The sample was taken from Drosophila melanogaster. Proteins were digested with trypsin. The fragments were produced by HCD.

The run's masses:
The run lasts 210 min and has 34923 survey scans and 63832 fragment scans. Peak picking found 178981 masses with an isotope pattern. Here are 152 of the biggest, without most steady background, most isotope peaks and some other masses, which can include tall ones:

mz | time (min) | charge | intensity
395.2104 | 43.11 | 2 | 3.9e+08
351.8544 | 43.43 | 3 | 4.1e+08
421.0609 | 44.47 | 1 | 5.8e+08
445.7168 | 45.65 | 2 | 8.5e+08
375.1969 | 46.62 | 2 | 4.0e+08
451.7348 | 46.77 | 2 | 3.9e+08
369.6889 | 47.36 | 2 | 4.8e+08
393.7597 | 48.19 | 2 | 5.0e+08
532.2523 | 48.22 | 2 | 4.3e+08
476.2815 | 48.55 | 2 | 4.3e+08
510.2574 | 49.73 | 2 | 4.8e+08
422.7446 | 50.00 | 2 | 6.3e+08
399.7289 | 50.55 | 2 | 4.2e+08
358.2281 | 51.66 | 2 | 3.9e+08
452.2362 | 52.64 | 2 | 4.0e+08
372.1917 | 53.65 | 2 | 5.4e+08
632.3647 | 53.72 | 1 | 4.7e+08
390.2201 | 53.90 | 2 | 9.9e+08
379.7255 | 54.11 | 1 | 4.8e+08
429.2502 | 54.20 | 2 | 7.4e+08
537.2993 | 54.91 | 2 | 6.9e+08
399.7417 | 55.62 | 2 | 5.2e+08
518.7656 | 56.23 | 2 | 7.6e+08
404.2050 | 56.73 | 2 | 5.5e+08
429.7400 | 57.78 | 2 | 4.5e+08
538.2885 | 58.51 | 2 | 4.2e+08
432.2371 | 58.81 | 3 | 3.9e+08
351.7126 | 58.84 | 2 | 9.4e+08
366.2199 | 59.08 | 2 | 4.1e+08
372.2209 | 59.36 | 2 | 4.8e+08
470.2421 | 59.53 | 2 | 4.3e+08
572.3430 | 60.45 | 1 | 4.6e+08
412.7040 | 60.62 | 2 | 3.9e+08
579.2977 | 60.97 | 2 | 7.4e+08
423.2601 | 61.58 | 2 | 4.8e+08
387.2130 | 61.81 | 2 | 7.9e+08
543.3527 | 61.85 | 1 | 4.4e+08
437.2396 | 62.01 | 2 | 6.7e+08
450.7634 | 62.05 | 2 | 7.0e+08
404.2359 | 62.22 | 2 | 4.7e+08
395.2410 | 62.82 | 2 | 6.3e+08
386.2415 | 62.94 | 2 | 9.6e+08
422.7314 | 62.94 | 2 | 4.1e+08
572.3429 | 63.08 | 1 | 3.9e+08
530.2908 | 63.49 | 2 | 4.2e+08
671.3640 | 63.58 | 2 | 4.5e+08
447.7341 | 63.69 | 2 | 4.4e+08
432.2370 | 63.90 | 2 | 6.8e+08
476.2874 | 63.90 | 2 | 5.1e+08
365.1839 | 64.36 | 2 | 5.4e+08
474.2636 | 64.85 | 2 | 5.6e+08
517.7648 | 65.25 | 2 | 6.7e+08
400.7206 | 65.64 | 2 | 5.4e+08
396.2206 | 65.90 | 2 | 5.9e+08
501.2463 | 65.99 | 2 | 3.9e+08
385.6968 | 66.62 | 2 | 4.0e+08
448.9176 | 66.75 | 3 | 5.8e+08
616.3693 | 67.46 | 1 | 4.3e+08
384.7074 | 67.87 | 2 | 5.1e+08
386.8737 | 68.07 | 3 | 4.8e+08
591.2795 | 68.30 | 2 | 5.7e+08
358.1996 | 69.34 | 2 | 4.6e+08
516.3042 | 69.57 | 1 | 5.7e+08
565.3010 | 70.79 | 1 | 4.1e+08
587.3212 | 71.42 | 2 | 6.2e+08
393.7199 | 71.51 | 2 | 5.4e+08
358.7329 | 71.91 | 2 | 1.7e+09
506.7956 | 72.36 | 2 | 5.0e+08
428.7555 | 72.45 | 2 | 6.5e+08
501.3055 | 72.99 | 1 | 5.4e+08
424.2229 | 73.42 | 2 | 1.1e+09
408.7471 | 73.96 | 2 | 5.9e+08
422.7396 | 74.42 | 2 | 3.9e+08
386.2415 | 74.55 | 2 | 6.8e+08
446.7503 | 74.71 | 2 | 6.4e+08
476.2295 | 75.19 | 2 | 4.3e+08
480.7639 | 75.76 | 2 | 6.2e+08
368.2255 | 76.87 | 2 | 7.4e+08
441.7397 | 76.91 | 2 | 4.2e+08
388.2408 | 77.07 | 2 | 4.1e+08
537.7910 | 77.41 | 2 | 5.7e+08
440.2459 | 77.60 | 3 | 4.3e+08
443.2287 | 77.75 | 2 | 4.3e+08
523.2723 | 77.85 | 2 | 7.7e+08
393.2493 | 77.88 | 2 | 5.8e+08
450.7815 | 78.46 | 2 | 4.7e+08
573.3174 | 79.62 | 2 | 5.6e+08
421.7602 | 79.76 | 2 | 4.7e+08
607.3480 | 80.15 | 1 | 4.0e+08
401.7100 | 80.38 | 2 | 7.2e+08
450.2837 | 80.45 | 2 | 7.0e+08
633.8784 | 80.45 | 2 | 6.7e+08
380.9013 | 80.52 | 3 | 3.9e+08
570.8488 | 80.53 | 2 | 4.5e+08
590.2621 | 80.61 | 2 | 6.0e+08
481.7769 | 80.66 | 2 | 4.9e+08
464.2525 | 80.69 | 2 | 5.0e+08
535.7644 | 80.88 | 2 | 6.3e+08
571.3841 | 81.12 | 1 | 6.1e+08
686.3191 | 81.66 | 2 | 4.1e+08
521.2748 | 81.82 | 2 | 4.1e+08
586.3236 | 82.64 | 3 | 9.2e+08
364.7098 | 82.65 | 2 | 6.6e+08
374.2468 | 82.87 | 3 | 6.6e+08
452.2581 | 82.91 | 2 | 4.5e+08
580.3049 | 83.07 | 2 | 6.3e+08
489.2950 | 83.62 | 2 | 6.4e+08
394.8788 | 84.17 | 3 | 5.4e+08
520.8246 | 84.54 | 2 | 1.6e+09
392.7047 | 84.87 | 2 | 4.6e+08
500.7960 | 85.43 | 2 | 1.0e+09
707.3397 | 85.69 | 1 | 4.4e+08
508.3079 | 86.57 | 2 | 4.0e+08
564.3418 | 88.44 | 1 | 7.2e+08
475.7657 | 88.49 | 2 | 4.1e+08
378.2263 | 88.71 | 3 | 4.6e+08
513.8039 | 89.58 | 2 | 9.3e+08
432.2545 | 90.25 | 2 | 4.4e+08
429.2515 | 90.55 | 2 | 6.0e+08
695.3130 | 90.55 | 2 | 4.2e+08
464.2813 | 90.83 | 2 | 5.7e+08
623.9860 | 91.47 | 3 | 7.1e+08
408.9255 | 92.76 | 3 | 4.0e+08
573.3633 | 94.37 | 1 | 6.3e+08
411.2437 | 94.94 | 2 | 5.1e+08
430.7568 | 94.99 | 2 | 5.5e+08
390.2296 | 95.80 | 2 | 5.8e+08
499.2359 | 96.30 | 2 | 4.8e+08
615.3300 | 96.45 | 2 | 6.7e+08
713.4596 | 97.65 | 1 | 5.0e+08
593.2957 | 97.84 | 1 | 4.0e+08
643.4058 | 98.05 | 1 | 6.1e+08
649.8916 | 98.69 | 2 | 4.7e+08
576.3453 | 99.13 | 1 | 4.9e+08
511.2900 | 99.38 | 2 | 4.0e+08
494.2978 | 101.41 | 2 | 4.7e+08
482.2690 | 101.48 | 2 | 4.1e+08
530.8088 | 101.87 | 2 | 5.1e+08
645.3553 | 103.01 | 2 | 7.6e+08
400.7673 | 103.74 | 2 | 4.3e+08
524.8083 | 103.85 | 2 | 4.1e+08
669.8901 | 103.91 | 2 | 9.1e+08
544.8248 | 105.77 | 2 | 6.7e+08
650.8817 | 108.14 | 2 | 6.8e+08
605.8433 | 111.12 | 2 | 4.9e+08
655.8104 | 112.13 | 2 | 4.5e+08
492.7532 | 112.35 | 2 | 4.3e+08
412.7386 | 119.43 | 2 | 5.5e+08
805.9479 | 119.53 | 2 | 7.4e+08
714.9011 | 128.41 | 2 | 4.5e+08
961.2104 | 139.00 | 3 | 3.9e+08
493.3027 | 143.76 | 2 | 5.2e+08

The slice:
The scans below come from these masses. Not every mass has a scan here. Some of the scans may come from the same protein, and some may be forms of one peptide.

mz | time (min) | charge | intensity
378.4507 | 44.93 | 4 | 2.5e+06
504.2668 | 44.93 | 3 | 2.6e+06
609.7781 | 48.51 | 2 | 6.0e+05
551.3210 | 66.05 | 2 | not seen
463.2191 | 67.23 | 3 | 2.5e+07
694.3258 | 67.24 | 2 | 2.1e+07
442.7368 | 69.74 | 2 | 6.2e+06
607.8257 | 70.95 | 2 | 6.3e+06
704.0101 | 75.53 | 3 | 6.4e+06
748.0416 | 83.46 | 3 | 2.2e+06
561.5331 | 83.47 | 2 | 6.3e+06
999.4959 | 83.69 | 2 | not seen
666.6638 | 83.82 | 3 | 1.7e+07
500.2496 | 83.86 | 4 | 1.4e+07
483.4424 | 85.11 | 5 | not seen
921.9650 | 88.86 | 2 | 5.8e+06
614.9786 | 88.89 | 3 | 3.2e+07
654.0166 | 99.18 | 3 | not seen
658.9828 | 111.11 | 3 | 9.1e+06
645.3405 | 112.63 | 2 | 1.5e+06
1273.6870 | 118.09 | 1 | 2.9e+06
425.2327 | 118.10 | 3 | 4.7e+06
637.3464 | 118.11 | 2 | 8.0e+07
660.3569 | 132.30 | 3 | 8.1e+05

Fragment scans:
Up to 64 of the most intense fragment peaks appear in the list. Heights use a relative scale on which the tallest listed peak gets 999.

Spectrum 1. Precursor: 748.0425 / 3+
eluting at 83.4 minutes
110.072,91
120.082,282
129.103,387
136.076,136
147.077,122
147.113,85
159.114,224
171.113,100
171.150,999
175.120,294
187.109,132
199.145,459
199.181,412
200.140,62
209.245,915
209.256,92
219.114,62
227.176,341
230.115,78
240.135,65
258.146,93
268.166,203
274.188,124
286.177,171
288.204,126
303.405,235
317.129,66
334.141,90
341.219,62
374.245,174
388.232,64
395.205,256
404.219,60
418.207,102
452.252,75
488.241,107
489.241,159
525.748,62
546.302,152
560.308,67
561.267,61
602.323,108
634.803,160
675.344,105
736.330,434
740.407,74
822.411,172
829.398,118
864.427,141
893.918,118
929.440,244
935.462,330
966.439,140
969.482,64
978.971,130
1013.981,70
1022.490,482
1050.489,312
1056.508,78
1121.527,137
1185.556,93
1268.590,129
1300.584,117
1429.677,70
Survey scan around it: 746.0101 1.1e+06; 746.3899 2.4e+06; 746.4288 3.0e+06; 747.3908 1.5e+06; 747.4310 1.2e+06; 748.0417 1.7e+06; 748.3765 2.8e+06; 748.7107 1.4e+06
Fragment assignments: 175.120: y1 +R, 418.207: y3 +NE, 546.302: y4 +K, 675.344: y5 +E, 822.411: y6 +F, 969.482: y7 +F, 1056.508: y8 +S, 1185.556: y9 +E, 1300.584: y10 +D, 829.398: y13(2+) +TQK, 893.918: y14(2+) +E, 929.440: y15(2+) +A, 978.971: y16(2+) +V, 1022.490: y17(2+) +S, 199.145: b2 +VV, 286.177: b3 +S, 1013.981: y17-NH3(2+), 268.166: b3-H2O, 171.150: a2, 240.135: internal SVA-H2O, 258.146: internal SVA, 120.082: Imm-F
Ranking:
1. VVSVAETQKDESFFEKNER 0.99

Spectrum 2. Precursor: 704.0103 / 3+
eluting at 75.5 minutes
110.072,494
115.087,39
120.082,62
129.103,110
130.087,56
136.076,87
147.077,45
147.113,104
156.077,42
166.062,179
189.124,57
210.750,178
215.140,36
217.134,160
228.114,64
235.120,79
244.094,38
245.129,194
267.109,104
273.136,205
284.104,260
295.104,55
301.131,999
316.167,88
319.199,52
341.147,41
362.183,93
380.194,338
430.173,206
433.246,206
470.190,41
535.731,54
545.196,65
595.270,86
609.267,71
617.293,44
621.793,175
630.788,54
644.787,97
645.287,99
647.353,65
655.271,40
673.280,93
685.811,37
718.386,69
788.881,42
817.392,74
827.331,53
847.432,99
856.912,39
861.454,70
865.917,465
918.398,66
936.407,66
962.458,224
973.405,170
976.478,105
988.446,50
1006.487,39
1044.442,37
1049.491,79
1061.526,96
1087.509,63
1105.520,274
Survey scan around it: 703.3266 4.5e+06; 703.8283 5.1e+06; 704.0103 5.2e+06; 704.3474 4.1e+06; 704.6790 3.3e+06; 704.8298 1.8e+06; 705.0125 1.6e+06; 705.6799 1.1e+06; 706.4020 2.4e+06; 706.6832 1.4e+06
Fragment assignments: 147.113: y1 +K, 319.199: y3 +AT, 647.353: y6 +GRD, 718.386: y7 +A, 847.432: y8 +E, 962.458: y9 +D, 1061.526: y10 +V, 788.881: y15(2+), 817.392: y16(2+) +G, 865.917: y17(2+) +P, 380.194: b3 +LEH, 936.407: b9, 1049.491: b10 +L, 129.103: y1-H2O, 130.087: y1-NH3, 856.912: y17-H2O(2+), 362.183: b3-H2O, 918.398: b9-H2O, 215.140: a2, 244.094: internal GGE, 341.147: internal PGGE, 470.190: internal PGGEE, 110.072: Imm-H
Ranking:
1. LEHPGGEESLVDEAGRDATK 0.99

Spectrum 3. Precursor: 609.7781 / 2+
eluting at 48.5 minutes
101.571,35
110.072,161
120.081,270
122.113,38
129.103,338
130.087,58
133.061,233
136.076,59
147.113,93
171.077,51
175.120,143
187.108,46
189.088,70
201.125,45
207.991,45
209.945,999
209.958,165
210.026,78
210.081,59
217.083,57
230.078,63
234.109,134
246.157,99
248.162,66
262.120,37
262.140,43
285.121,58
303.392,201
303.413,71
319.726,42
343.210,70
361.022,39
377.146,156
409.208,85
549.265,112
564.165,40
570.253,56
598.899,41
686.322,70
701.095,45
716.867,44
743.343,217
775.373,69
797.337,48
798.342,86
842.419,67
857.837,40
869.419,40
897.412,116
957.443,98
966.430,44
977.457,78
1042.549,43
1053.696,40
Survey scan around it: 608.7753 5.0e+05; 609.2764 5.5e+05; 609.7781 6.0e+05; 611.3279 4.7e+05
Fragment assignments: 175.120: y1 +R, 246.157: y2 +A, 549.265: y5 +SSE, 686.322: y6 +H, 743.343: y7 +G, 842.419: y8 +V, 957.443: y9 +D, 262.120: b2 +FN, 377.146: b3 +D, 110.072: Imm-H, 120.081: Imm-F
Ranking:
1. FNDVGHSSEAR 0.99

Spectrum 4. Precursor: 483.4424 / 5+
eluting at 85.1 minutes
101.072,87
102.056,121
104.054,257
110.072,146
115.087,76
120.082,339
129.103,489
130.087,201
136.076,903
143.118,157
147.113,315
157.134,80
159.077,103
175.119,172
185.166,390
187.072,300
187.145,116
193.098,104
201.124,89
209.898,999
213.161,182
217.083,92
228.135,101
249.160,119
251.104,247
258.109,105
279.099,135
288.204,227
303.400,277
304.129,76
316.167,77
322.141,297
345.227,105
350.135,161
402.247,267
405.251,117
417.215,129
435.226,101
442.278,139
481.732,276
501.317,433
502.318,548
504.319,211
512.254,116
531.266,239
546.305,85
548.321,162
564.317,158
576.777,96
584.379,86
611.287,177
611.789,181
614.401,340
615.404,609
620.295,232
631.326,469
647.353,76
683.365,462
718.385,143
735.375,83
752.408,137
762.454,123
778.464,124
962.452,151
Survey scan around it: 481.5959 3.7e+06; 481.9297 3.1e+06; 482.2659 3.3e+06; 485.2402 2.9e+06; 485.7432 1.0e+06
Compared with scan 2, this peptide measures about 303.17 Da heavier. The peaks in common include scan 2's y1, y6, y7 and y9. Moved by the same mass: scan 2's b3 to 683.365 (b5 here).
Fragment assignments: 147.113: y1 +K, 647.353: y6, 718.385: y7 +A, 962.452: y9 +DE, 481.732: y9(2+), 531.266: y10(2+) +V, 631.326: y12(2+) +SL, 546.305: b4, 683.365: b5 +H, 512.254: b9(2+), 576.777: b10(2+) +E, 620.295: b11(2+) +S, 129.103: y1-H2O, 130.087: y1-NH3, 611.287: b11-H2O(2+), 258.109: internal EAG, 102.056: Imm-E, 110.072: Imm-H, 120.082: Imm-F, 611.789: b11-H2O(2+) isotope
Ranking:
1. FRLEHPGGEESLVDEAGRDATK 0.90

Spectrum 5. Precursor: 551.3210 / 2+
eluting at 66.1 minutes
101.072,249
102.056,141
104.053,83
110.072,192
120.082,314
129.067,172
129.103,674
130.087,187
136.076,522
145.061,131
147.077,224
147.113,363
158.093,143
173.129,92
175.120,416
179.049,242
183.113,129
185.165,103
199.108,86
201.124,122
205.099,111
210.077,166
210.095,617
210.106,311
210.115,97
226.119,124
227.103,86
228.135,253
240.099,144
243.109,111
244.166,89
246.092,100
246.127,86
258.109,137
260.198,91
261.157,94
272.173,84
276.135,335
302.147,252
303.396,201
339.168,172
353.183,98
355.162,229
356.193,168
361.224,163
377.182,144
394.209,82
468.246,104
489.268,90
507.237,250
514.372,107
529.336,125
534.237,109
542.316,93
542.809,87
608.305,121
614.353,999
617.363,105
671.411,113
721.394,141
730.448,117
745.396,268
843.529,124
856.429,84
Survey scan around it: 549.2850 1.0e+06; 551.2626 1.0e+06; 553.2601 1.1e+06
Fragment assignments: 147.113: y1 +K, 261.157: y2 +N, 489.268: y4 +DL, 617.363: y5 +K, 730.448: y6 +I, 843.529: y7 +L, 258.109: b2 +EQ, 129.103: y1-H2O, 130.087: y1-NH3, 240.099: b2-H2O, 353.183: b3-H2O, 102.056: a1, 101.072: Imm-Q
Ranking:
1. EQLIKDLNK as its M+1 isotope 0.90

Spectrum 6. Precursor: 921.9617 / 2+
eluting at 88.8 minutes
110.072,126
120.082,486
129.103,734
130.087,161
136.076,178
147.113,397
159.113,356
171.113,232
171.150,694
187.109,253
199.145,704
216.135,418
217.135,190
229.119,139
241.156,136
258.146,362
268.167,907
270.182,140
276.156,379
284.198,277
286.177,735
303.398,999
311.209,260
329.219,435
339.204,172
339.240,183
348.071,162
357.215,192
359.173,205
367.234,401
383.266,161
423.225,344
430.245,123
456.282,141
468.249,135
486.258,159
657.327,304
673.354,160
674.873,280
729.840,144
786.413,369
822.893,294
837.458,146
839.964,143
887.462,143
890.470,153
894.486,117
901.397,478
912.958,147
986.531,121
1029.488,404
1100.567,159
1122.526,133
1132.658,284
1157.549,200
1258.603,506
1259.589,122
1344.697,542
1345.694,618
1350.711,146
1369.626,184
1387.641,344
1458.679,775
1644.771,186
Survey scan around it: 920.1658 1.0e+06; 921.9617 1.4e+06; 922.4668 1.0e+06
Relative to scan 1, the neutral mass is about 399.20 Da lighter. Shared peaks include scan 1's b2 and b3. Moved by the same mass, divided by the ion's charge: that scan's y6 to 423.225 (y3 here), y8 to 657.327 (y5 here), y10 to 901.397 (y7 here), y15(2+) to 729.840 (y12(2+) here), y17(2+) to 822.893 (y14(2+) here).
Fragment assignments: 147.113: y1 +K, 276.156: y2 +E, 423.225: y3 +F, 657.327: y5 +SF, 901.397: y7 +DE, 1029.488: y8 +K, 1157.549: y9 +Q, 1258.603: y10 +T, 1387.641: y11 +E, 1458.679: y12 +A, 729.840: y12(2+), 1644.771: y14 +SV, 822.893: y14(2+), 199.145: b2 +VV, 286.177: b3 +S, 456.282: b5 +VA, 129.103: y1-H2O, 130.087: y1-NH3, 258.146: y2-H2O, 1369.626: y11-H2O, 268.167: b3-H2O, 367.234: b4-H2O, 171.150: a2, 912.958: p-H2O(2+), 159.113: internal VS-CO, 171.113: internal VA, 187.109: internal VS, 357.215: internal VSVA, 120.082: Imm-F
Ranking:
1. VVSVAETQKDESFFEK 0.99

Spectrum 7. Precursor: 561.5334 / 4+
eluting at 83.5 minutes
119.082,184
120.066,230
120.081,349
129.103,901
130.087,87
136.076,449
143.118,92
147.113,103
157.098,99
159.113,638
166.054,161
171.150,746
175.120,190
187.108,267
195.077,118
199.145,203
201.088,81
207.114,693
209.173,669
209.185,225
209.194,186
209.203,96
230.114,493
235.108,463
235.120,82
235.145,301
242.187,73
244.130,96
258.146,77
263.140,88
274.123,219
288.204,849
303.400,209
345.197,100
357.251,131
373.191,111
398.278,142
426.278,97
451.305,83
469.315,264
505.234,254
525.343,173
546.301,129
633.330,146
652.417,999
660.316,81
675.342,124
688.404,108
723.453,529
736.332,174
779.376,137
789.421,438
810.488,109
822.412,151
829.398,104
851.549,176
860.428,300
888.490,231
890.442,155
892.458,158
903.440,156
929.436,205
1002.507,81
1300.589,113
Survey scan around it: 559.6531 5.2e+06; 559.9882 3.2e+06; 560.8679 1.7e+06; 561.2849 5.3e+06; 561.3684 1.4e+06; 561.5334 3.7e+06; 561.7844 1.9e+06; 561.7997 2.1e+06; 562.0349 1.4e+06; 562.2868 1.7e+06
Fragment assignments: 175.120: y1 +R, 546.301: y4 +KNE, 675.342: y5 +E, 822.412: y6 +F, 1300.589: y10, 829.398: y13(2+) +TQK, 929.436: y15(2+) +AE, 199.145: b2 +VV, 171.150: a2, 120.081: Imm-F
Ranking:
1. VVSVAETQKDESFFEKNER as its M+1 isotope 0.90

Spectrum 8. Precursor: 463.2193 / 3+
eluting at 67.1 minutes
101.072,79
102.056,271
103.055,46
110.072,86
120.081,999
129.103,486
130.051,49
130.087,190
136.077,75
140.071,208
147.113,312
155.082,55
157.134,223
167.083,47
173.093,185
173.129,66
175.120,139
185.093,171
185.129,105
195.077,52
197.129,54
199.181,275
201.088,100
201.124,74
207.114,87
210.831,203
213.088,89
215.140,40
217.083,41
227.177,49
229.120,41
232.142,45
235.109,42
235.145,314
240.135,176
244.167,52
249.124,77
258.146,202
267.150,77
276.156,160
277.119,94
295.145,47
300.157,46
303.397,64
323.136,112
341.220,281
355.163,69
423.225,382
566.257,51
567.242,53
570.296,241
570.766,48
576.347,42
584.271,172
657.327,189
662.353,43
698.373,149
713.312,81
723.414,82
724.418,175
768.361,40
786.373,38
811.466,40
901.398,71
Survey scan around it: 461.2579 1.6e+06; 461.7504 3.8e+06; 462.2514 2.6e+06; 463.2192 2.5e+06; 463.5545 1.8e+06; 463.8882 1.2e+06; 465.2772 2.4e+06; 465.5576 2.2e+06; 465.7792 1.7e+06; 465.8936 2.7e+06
Compared with scan 6, this peptide measures about 455.27 Da lighter. Recurring here: that scan's y1, y2, y3, y5 and y7.
Fragment assignments: 147.113: y1 +K, 276.156: y2 +E, 423.225: y3 +F, 570.296: y4 +F, 657.327: y5 +S, 786.373: y6 +E, 901.398: y7 +D, 129.103: y1-H2O, 130.087: y1-NH3, 258.146: y2-H2O, 768.361: y6-H2O, 570.766: y9-NH3(2+), 213.088: b2-H2O, 584.271: b5-H2O, 713.312: b6-H2O, 102.056: a1, 207.114: internal SF-CO, 217.083: internal ES, 235.109: internal SF, 249.124: internal FE-CO, 267.150: internal FF-CO, 277.119: internal FE, 295.145: internal FF, 101.072: Imm-Q, 120.081: Imm-F
Ranking:
1. ETQKDESFFEK 0.99

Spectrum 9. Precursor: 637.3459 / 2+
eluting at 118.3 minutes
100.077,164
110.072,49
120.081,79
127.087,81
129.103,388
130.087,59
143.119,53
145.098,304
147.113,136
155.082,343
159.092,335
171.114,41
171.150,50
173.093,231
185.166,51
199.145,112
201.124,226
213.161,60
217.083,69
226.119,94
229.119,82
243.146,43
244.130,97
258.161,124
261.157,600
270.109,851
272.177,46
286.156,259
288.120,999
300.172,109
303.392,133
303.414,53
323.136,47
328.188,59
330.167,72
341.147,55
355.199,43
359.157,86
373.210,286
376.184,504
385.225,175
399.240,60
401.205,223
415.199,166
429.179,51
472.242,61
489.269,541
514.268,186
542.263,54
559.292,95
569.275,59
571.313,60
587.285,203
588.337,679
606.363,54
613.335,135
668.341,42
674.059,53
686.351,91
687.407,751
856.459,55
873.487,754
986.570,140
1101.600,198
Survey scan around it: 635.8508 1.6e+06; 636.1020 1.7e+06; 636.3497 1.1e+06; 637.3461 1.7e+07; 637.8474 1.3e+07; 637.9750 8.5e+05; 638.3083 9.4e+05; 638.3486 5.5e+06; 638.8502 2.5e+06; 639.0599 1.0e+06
Fragment assignments: 147.113: y1 +K, 261.157: y2 +N, 376.184: y3 +D, 489.269: y4 +I, 588.337: y5 +V, 687.407: y6 +V, 873.487: y7 +W, 986.570: y8 +L, 1101.600: y9 +D, 173.093: b2 +AT, 288.120: b3 +D, 401.205: b4 +L, 587.285: b5 +W, 686.351: b6 +V, 129.103: y1-H2O, 130.087: y1-NH3, 243.146: y2-H2O, 244.130: y2-NH3, 359.157: y3-NH3, 472.242: y4-NH3, 571.313: y5-NH3, 286.156: y5-NH3(2+), 856.459: y7-NH3, 155.082: b2-H2O, 270.109: b3-H2O, 569.275: b5-H2O, 668.341: b6-H2O, 145.098: a2, 373.210: a4, 559.292: a5, 171.150: internal VV-CO, 185.166: internal VI-CO, 199.145: internal VV, 201.124: internal DL-CO, 213.161: internal VI, 217.083: internal TD, 229.119: internal DL, 272.177: internal LW-CO, 300.172: internal LW, 328.188: internal VID, 330.167: internal TDL, 385.225: internal WVV, 399.240: internal LWV, 415.199: internal DLW, 514.268: internal DLWV, 159.092: Imm-W
Ranking:
1. ATDLWVVIDNK 0.99

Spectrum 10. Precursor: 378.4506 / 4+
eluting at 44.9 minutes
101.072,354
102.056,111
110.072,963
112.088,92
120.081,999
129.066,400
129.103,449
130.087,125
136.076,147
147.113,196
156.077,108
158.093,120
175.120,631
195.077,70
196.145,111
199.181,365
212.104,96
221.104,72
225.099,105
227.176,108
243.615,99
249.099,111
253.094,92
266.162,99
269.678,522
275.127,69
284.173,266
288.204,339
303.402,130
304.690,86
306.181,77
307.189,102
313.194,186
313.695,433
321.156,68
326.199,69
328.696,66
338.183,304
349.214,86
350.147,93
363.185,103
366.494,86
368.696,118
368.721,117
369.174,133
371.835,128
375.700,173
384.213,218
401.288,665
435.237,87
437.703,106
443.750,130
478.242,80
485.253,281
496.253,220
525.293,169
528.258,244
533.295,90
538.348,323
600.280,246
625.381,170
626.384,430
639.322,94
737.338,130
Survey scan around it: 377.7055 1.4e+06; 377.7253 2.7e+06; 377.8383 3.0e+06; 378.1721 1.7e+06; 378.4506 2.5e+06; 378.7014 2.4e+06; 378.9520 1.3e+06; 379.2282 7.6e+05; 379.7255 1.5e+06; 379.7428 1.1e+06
Fragment assignments: 147.113: y1 +K, 284.173: y2 +H, 496.253: y4 +PD, 384.213: b7(2+), 129.103: y1-H2O, 130.087: y1-NH3, 266.162: y2-H2O, 478.242: y4-H2O, 369.174: b4-NH3, 375.700: b7-NH3(2+), 350.147: internal PDH, 101.072: Imm-Q, 102.056: Imm-E, 110.072: Imm-H, 112.088: Imm-R-NH3, 120.081: Imm-F
Ranking:
1. KGEARPQFTPDHK 0.90

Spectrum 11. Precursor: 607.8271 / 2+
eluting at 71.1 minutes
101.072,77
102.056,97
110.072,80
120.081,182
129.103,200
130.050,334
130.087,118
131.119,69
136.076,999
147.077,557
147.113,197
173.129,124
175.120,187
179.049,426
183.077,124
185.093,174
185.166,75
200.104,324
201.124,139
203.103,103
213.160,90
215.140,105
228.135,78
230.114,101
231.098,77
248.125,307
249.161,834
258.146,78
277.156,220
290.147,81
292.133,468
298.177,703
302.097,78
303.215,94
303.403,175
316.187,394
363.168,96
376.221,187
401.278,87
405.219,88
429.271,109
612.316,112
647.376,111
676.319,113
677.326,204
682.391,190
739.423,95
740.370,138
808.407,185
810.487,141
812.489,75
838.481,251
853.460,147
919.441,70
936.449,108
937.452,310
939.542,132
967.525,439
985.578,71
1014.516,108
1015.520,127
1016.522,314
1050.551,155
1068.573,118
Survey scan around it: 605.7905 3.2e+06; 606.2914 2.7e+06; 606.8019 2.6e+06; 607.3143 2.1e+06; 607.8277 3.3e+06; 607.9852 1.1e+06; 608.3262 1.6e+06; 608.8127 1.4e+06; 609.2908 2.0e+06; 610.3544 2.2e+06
Fragment assignments: 147.077: y1 +Q, 248.125: y2 +T, 1014.516: y9, 201.124: b2 +SL, 682.391: b6, 838.481: b8 +GV, 967.525: b9 +E, 1068.573: b10 +T, 130.050: y1-NH3, 230.114: y2-H2O, 231.098: y2-NH3, 173.129: a2, 810.487: a8, 101.072: Imm-Q, 102.056: Imm-E, 1015.520: y9 isotope
Ranking:
1. SLIRPDGVETQ 0.99

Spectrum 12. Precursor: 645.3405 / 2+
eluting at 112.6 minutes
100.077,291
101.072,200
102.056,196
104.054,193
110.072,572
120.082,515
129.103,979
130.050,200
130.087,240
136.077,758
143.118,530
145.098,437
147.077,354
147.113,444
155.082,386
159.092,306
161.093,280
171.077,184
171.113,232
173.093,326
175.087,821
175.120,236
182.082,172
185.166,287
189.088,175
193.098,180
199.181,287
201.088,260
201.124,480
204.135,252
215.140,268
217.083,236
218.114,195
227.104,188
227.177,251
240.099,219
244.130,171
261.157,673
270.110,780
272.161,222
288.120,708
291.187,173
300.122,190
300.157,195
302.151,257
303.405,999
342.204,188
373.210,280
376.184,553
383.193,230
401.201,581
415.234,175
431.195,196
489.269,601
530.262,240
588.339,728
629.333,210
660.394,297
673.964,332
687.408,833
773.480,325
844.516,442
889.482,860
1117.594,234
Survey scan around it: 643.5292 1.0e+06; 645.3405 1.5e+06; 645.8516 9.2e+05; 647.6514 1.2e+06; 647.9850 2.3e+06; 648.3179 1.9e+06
Compared with scan 9, this peptide measures about 15.99 Da heavier. Shared peaks include that scan's b3, b4, y1, y2, y3, y4, y5 and y6. Shifted by that mass: that scan's y7 to 889.482, y9 to 1117.594.
Fragment assignments: 147.113: y1 +K, 261.157: y2 +N, 376.184: y3 +D, 489.269: y4 +I, 588.339: y5 +V, 687.408: y6 +V, 889.482: y7 +W(ox), 1117.594: y9 +DL, 173.093: b2 +AT, 288.120: b3 +D, 401.201: b4 +L, 129.103: y1-H2O, 130.087: y1-NH3, 244.130: y2-NH3, 155.082: b2-H2O, 270.110: b3-H2O, 383.193: b4-H2O, 145.098: a2, 373.210: a4, 415.234: internal LW(ox)V, 431.195: internal DLW(ox), 530.262: internal DLW(ox)V, 159.092: Imm-W
Ranking:
1. ATDLW(ox)VVIDNK 0.90

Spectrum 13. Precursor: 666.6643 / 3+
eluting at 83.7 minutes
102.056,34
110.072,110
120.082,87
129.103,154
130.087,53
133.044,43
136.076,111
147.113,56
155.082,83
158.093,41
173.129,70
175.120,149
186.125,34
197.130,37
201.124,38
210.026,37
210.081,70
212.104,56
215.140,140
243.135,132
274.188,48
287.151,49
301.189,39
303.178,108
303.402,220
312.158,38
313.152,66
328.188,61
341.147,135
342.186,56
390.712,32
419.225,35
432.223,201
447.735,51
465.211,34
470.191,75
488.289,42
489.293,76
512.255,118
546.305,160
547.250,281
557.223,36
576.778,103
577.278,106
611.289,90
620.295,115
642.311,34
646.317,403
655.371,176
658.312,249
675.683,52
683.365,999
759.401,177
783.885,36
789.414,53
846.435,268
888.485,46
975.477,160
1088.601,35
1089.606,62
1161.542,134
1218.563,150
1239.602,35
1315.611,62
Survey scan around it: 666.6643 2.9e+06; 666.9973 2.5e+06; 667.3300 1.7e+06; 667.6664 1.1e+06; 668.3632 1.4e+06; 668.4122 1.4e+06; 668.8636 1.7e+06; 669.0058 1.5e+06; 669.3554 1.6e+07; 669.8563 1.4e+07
Relative to scan 4, the neutral mass is about 415.20 Da lighter. Shared peaks include scan 4's b4, b5, b9(2+), b10(2+) and b11(2+). Shifted by that mass: scan 4's y7 to 303.178 (y3 here), y9 to 547.250 (y5 here).
Fragment assignments: 175.120: y1 +R, 303.178: y3 +AG, 432.223: y4 +E, 547.250: y5 +D, 646.317: y6 +V, 759.401: y7 +L, 846.435: y8 +S, 975.477: y9 +E, 1161.542: y11 +GE, 1218.563: y12 +G, 1315.611: y13 +P, 658.312: y13(2+), 546.305: b4, 683.365: b5 +H, 342.186: b5(2+), 390.712: b6(2+) +P, 419.225: b7(2+) +G, 447.735: b8(2+) +G, 512.255: b9(2+) +E, 576.778: b10(2+) +E, 620.295: b11(2+) +S, 783.885: b14(2+) +LVD, 158.093: y1-NH3, 287.151: b2-NH3, 611.289: b11-H2O(2+), 655.371: a5, 155.082: internal PG, 173.129: internal SL-CO, 201.124: internal SL, 212.104: internal PGG, 215.140: internal LE-CO, 243.135: internal LE, 328.188: internal LVD, 341.147: internal PGGE, 470.191: internal PGGEE, 557.223: internal PGGEES, 102.056: Imm-E, 110.072: Imm-H, 120.082: Imm-F, 577.278: b10(2+) isotope
Ranking:
1. FRLEHPGGEESLVDEAGR 0.99

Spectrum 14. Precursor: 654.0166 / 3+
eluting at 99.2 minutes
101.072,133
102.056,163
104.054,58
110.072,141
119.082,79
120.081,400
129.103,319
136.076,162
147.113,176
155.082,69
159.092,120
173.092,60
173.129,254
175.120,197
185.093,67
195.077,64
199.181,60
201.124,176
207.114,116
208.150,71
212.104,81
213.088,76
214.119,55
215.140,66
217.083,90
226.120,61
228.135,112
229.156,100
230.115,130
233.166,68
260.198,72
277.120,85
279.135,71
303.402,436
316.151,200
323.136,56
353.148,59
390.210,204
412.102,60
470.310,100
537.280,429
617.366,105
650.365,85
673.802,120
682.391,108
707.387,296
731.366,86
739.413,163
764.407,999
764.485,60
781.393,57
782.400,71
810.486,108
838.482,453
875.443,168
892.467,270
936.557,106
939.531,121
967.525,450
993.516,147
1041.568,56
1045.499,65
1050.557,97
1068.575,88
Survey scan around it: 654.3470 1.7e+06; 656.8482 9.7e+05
Against scan 11, the neutral mass is about 745.39 Da heavier. Recurring here: scan 11's b2, b6, b8, b9 and b10. Moved by the same mass: scan 11's y1 to 892.467 (y8 here), y2 to 993.516 (y9 here).
Fragment assignments: 175.120: y1 +R, 390.210: y3 +SQ, 537.280: y4 +F, 650.365: y5 +L, 707.387: y6 +G, 764.407: y7 +G, 892.467: y8 +Q, 993.516: y9 +T, 201.124: b2 +SL, 470.310: b4 +IR, 682.391: b6 +PD, 739.413: b7 +G, 838.482: b8 +V, 967.525: b9 +E, 1068.575: b10 +T, 875.443: y8-NH3, 1050.557: b10-H2O, 173.129: a2, 810.486: a8, 939.531: a9, 185.093: internal PD-CO, 212.104: internal TQ-H2O, 213.088: internal PD, 228.135: internal GGL, 230.115: internal TQ, 101.072: Imm-Q, 102.056: Imm-E, 120.081: Imm-F
Ranking:
1. SLIRPDGVETQGGLFSQR 0.99

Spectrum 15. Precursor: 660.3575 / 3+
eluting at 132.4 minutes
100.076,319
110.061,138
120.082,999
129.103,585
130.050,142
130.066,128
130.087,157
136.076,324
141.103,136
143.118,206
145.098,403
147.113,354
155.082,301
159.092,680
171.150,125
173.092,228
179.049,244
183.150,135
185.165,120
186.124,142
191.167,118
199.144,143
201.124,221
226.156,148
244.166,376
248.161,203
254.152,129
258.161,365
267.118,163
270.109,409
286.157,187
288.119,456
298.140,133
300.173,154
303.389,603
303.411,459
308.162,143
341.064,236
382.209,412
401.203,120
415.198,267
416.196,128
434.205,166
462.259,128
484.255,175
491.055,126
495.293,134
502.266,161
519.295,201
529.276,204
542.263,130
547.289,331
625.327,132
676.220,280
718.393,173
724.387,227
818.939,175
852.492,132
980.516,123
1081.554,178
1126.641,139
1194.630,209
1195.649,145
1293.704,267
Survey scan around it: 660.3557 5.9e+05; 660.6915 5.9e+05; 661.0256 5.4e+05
Against scan 9, this peptide measures about 705.37 Da heavier. Shared peaks include scan 9's b2, b3, b4 and y1. Moved by the same mass: scan 9's y3 to 1081.554 (y9 here), y4 to 1194.630 (y10 here), y5 to 1293.704 (y11 here).
Fragment assignments: 147.113: y1 +K, 248.161: y2 +T, 462.259: y4 +DV, 625.327: y5 +Y, 724.387: y6 +V, 852.492: y7 +K, 1081.554: y9 +DN, 1194.630: y10 +I, 1293.704: y11 +V, 173.092: b2 +AT, 288.119: b3 +D, 401.203: b4 +L, 129.103: y1-H2O, 130.087: y1-NH3, 155.082: b2-H2O, 270.109: b3-H2O, 145.098: a2, 415.198: internal DLW, 136.076: Imm-Y, 159.092: Imm-W
Ranking:
1. ATDLWVVIDNKVYDVTK 0.99

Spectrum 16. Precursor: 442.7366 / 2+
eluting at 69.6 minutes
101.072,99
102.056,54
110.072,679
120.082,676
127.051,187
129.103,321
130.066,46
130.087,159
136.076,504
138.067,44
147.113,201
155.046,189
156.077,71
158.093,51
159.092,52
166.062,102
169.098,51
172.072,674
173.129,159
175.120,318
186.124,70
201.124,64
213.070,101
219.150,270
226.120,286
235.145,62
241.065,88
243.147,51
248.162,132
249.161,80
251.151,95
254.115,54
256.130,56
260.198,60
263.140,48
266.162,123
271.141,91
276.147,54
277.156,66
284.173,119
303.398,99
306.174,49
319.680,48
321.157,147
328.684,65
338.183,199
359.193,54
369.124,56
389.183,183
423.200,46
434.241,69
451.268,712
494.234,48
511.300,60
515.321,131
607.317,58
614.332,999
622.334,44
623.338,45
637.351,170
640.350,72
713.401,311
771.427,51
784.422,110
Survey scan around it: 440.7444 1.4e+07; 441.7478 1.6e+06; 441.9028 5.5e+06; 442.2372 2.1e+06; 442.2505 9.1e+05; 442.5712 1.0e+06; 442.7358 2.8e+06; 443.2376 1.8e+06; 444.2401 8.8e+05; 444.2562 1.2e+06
Fragment assignments: 175.120: y1 +R, 338.183: y2 +Y, 451.268: y3 +L, 614.332: y4 +Y, 713.401: y5 +V, 172.072: b2 +GN, 271.141: b3 +V, 158.093: y1-NH3, 321.157: y2-NH3, 434.241: y3-NH3, 155.046: b2-NH3, 254.115: b3-NH3, 243.147: a3, 235.145: internal VY-CO, 249.161: internal YL-CO, 263.140: internal VY, 277.156: internal YL, 136.076: Imm-Y
Ranking:
1. GNVYLYR 0.99

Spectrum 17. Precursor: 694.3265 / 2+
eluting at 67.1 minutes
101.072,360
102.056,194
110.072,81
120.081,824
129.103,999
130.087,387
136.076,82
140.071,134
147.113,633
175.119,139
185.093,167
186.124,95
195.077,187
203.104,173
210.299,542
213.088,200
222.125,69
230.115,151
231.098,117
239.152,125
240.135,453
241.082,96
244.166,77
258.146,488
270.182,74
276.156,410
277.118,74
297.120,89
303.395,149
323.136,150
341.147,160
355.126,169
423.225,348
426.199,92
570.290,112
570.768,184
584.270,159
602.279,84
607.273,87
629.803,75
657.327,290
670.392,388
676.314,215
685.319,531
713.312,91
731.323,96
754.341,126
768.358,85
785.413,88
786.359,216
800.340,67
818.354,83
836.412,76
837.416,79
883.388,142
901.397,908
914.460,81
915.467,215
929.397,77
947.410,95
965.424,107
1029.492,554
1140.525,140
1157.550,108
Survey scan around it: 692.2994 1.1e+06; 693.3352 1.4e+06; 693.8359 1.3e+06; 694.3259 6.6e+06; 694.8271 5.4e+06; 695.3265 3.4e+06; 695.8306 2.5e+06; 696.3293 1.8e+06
Same neutral mass as scan 8, in a different charge state and at about the same time. Recurring here: scan 8's y1, y2, y3, y4, y5 and y7.
Fragment assignments: 147.113: y1 +K, 276.156: y2 +E, 423.225: y3 +F, 570.290: y4 +F, 657.327: y5 +S, 901.397: y7 +DE, 1029.492: y8 +K, 1157.550: y9 +Q, 629.803: y10(2+) +T, 231.098: b2 +ET, 602.279: b5 +QKD, 731.323: b6 +E, 818.354: b7 +S, 965.424: b8 +F, 129.103: y1-H2O, 130.087: y1-NH3, 258.146: y2-H2O, 768.358: y6-H2O, 883.388: y7-H2O, 1140.525: y9-NH3, 570.768: y9-NH3(2+), 213.088: b2-H2O, 341.147: b3-H2O, 584.270: b5-H2O, 713.312: b6-H2O, 800.340: b7-H2O, 947.410: b8-H2O, 102.056: a1, 203.104: a2, 685.319: p-H2O(2+), 230.115: internal TQ, 277.118: internal FE, 101.072: Imm-Q, 120.081: Imm-F
Ranking:
1. ETQKDESFFEK 0.99

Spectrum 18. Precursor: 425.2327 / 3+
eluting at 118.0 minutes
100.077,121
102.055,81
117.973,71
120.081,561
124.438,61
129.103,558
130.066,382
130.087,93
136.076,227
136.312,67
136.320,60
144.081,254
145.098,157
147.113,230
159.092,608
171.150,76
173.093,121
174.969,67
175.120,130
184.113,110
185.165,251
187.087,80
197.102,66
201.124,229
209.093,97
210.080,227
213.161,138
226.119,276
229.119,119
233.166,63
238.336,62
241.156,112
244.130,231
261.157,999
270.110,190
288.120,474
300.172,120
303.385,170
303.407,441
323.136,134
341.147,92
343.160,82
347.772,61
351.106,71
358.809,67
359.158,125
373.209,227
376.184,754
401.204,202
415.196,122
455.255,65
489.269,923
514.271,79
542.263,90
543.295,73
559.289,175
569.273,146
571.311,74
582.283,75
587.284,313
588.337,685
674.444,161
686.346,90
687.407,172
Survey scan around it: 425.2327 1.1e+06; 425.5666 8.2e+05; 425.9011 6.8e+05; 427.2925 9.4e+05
Same neutral mass as scan 9, in a different charge state and at about the same time. Shared peaks include that scan's b4, b5, y1, y2, y3, y4, y5 and y6.
Fragment assignments: 147.113: y1 +K, 261.157: y2 +N, 376.184: y3 +D, 489.269: y4 +I, 588.337: y5 +V, 687.407: y6 +V, 173.093: b2 +AT, 288.120: b3 +D, 401.204: b4 +L, 587.284: b5 +W, 129.103: y1-H2O, 130.087: y1-NH3, 244.130: y2-NH3, 359.158: y3-NH3, 571.311: y5-NH3, 270.110: b3-H2O, 569.273: b5-H2O, 145.098: a2, 373.209: a4, 559.289: a5, 185.165: internal VI-CO, 201.124: internal DL-CO, 213.161: internal VI, 229.119: internal DL, 300.172: internal LW, 343.160: internal IDN, 415.196: internal DLW, 514.271: internal DLWV, 159.092: Imm-W
Ranking:
1. ATDLWVVIDNK 0.99

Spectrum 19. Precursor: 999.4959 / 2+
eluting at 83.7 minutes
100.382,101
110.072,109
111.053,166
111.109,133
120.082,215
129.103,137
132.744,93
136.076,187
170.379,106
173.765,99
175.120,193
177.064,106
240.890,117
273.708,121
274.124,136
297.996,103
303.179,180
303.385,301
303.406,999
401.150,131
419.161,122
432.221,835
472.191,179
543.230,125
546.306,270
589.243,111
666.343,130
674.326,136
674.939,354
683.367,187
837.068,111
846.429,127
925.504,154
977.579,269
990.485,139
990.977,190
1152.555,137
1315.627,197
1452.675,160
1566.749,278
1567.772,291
The same neutral mass as scan 13, in a different charge state and at about the same time. Shared peaks include that scan's b4, b5, y1, y3, y4, y8 and y13.
Fragment assignments: 175.120: y1 +R, 303.179: y3 +AG, 432.221: y4 +E, 846.429: y8, 1315.627: y13, 1452.675: y14 +H, 546.306: b4, 683.367: b5 +H, 1152.555: b10, 1566.749: b14, 666.343: b5-NH3, 990.485: p-H2O(2+), 990.977: p-NH3(2+), 110.072: Imm-H, 120.082: Imm-F
Ranking:
1. FRLEHPGGEESLVDEAGR 0.90

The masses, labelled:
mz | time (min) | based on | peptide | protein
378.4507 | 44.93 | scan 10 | KGEARPQFTPDHK | Surf1
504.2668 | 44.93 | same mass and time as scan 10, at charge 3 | KGEARPQFTPDHK | Surf1
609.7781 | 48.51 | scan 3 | FNDVGHSSEAR | Cytochrome b5 (D2NUJ7)
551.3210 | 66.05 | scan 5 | EQLIKDLNK as its M+1 isotope | Surf1
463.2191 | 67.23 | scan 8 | ETQKDESFFEK | SdhC
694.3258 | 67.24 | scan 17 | ETQKDESFFEK | SdhC
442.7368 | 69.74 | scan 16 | GNVYLYR | Surf1
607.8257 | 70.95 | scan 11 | SLIRPDGVETQ | Surf1
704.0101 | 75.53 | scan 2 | LEHPGGEESLVDEAGRDATK | Cytochrome b5 (D2NUJ7)
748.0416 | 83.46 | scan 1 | VVSVAETQKDESFFEKNER | SdhC
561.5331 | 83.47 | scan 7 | VVSVAETQKDESFFEKNER as its M+1 isotope | SdhC
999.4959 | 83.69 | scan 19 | FRLEHPGGEESLVDEAGR | Cytochrome b5 (D2NUJ7)
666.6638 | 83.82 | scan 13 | FRLEHPGGEESLVDEAGR | Cytochrome b5 (D2NUJ7)
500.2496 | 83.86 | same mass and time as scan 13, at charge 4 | FRLEHPGGEESLVDEAGR | Cytochrome b5 (D2NUJ7)
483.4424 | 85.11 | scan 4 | FRLEHPGGEESLVDEAGRDATK | Cytochrome b5 (D2NUJ7)
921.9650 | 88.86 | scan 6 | VVSVAETQKDESFFEK | SdhC
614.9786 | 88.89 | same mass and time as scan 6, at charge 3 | VVSVAETQKDESFFEK | SdhC
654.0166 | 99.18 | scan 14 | SLIRPDGVETQGGLFSQR | Surf1
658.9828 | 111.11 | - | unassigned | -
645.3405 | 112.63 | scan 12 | ATDLW(ox)VVIDNK | Cytochrome b5 (D2NUJ7)
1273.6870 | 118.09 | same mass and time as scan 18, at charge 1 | ATDLWVVIDNK | Cytochrome b5 (D2NUJ7)
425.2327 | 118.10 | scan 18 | ATDLWVVIDNK | Cytochrome b5 (D2NUJ7)
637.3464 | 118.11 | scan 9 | ATDLWVVIDNK | Cytochrome b5 (D2NUJ7)
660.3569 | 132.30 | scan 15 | ATDLWVVIDNKVYDVTK | Cytochrome b5 (D2NUJ7)

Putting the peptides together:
- Scans 1, 6, 7, 8 and 17: 3 peptides of RH04289p (SdhC, Q8MYW1). These scans cover residues 31-49 of its 171 residues.
- Scans 2, 3, 4, 9, 12, 13, 15, 18 and 19: 6 peptides of Cytochrome b5 (CG3566-RB, D2NUJ7). These scans cover residues 21-59 and 61-71 of its 122 residues.
- Scans 5, 10, 11, 14 and 16: 5 peptides of SURF1-like protein (Surf1, Q9U4F3). These scans cover residues 89-97, 139-156 and 211-230 of its 300 residues.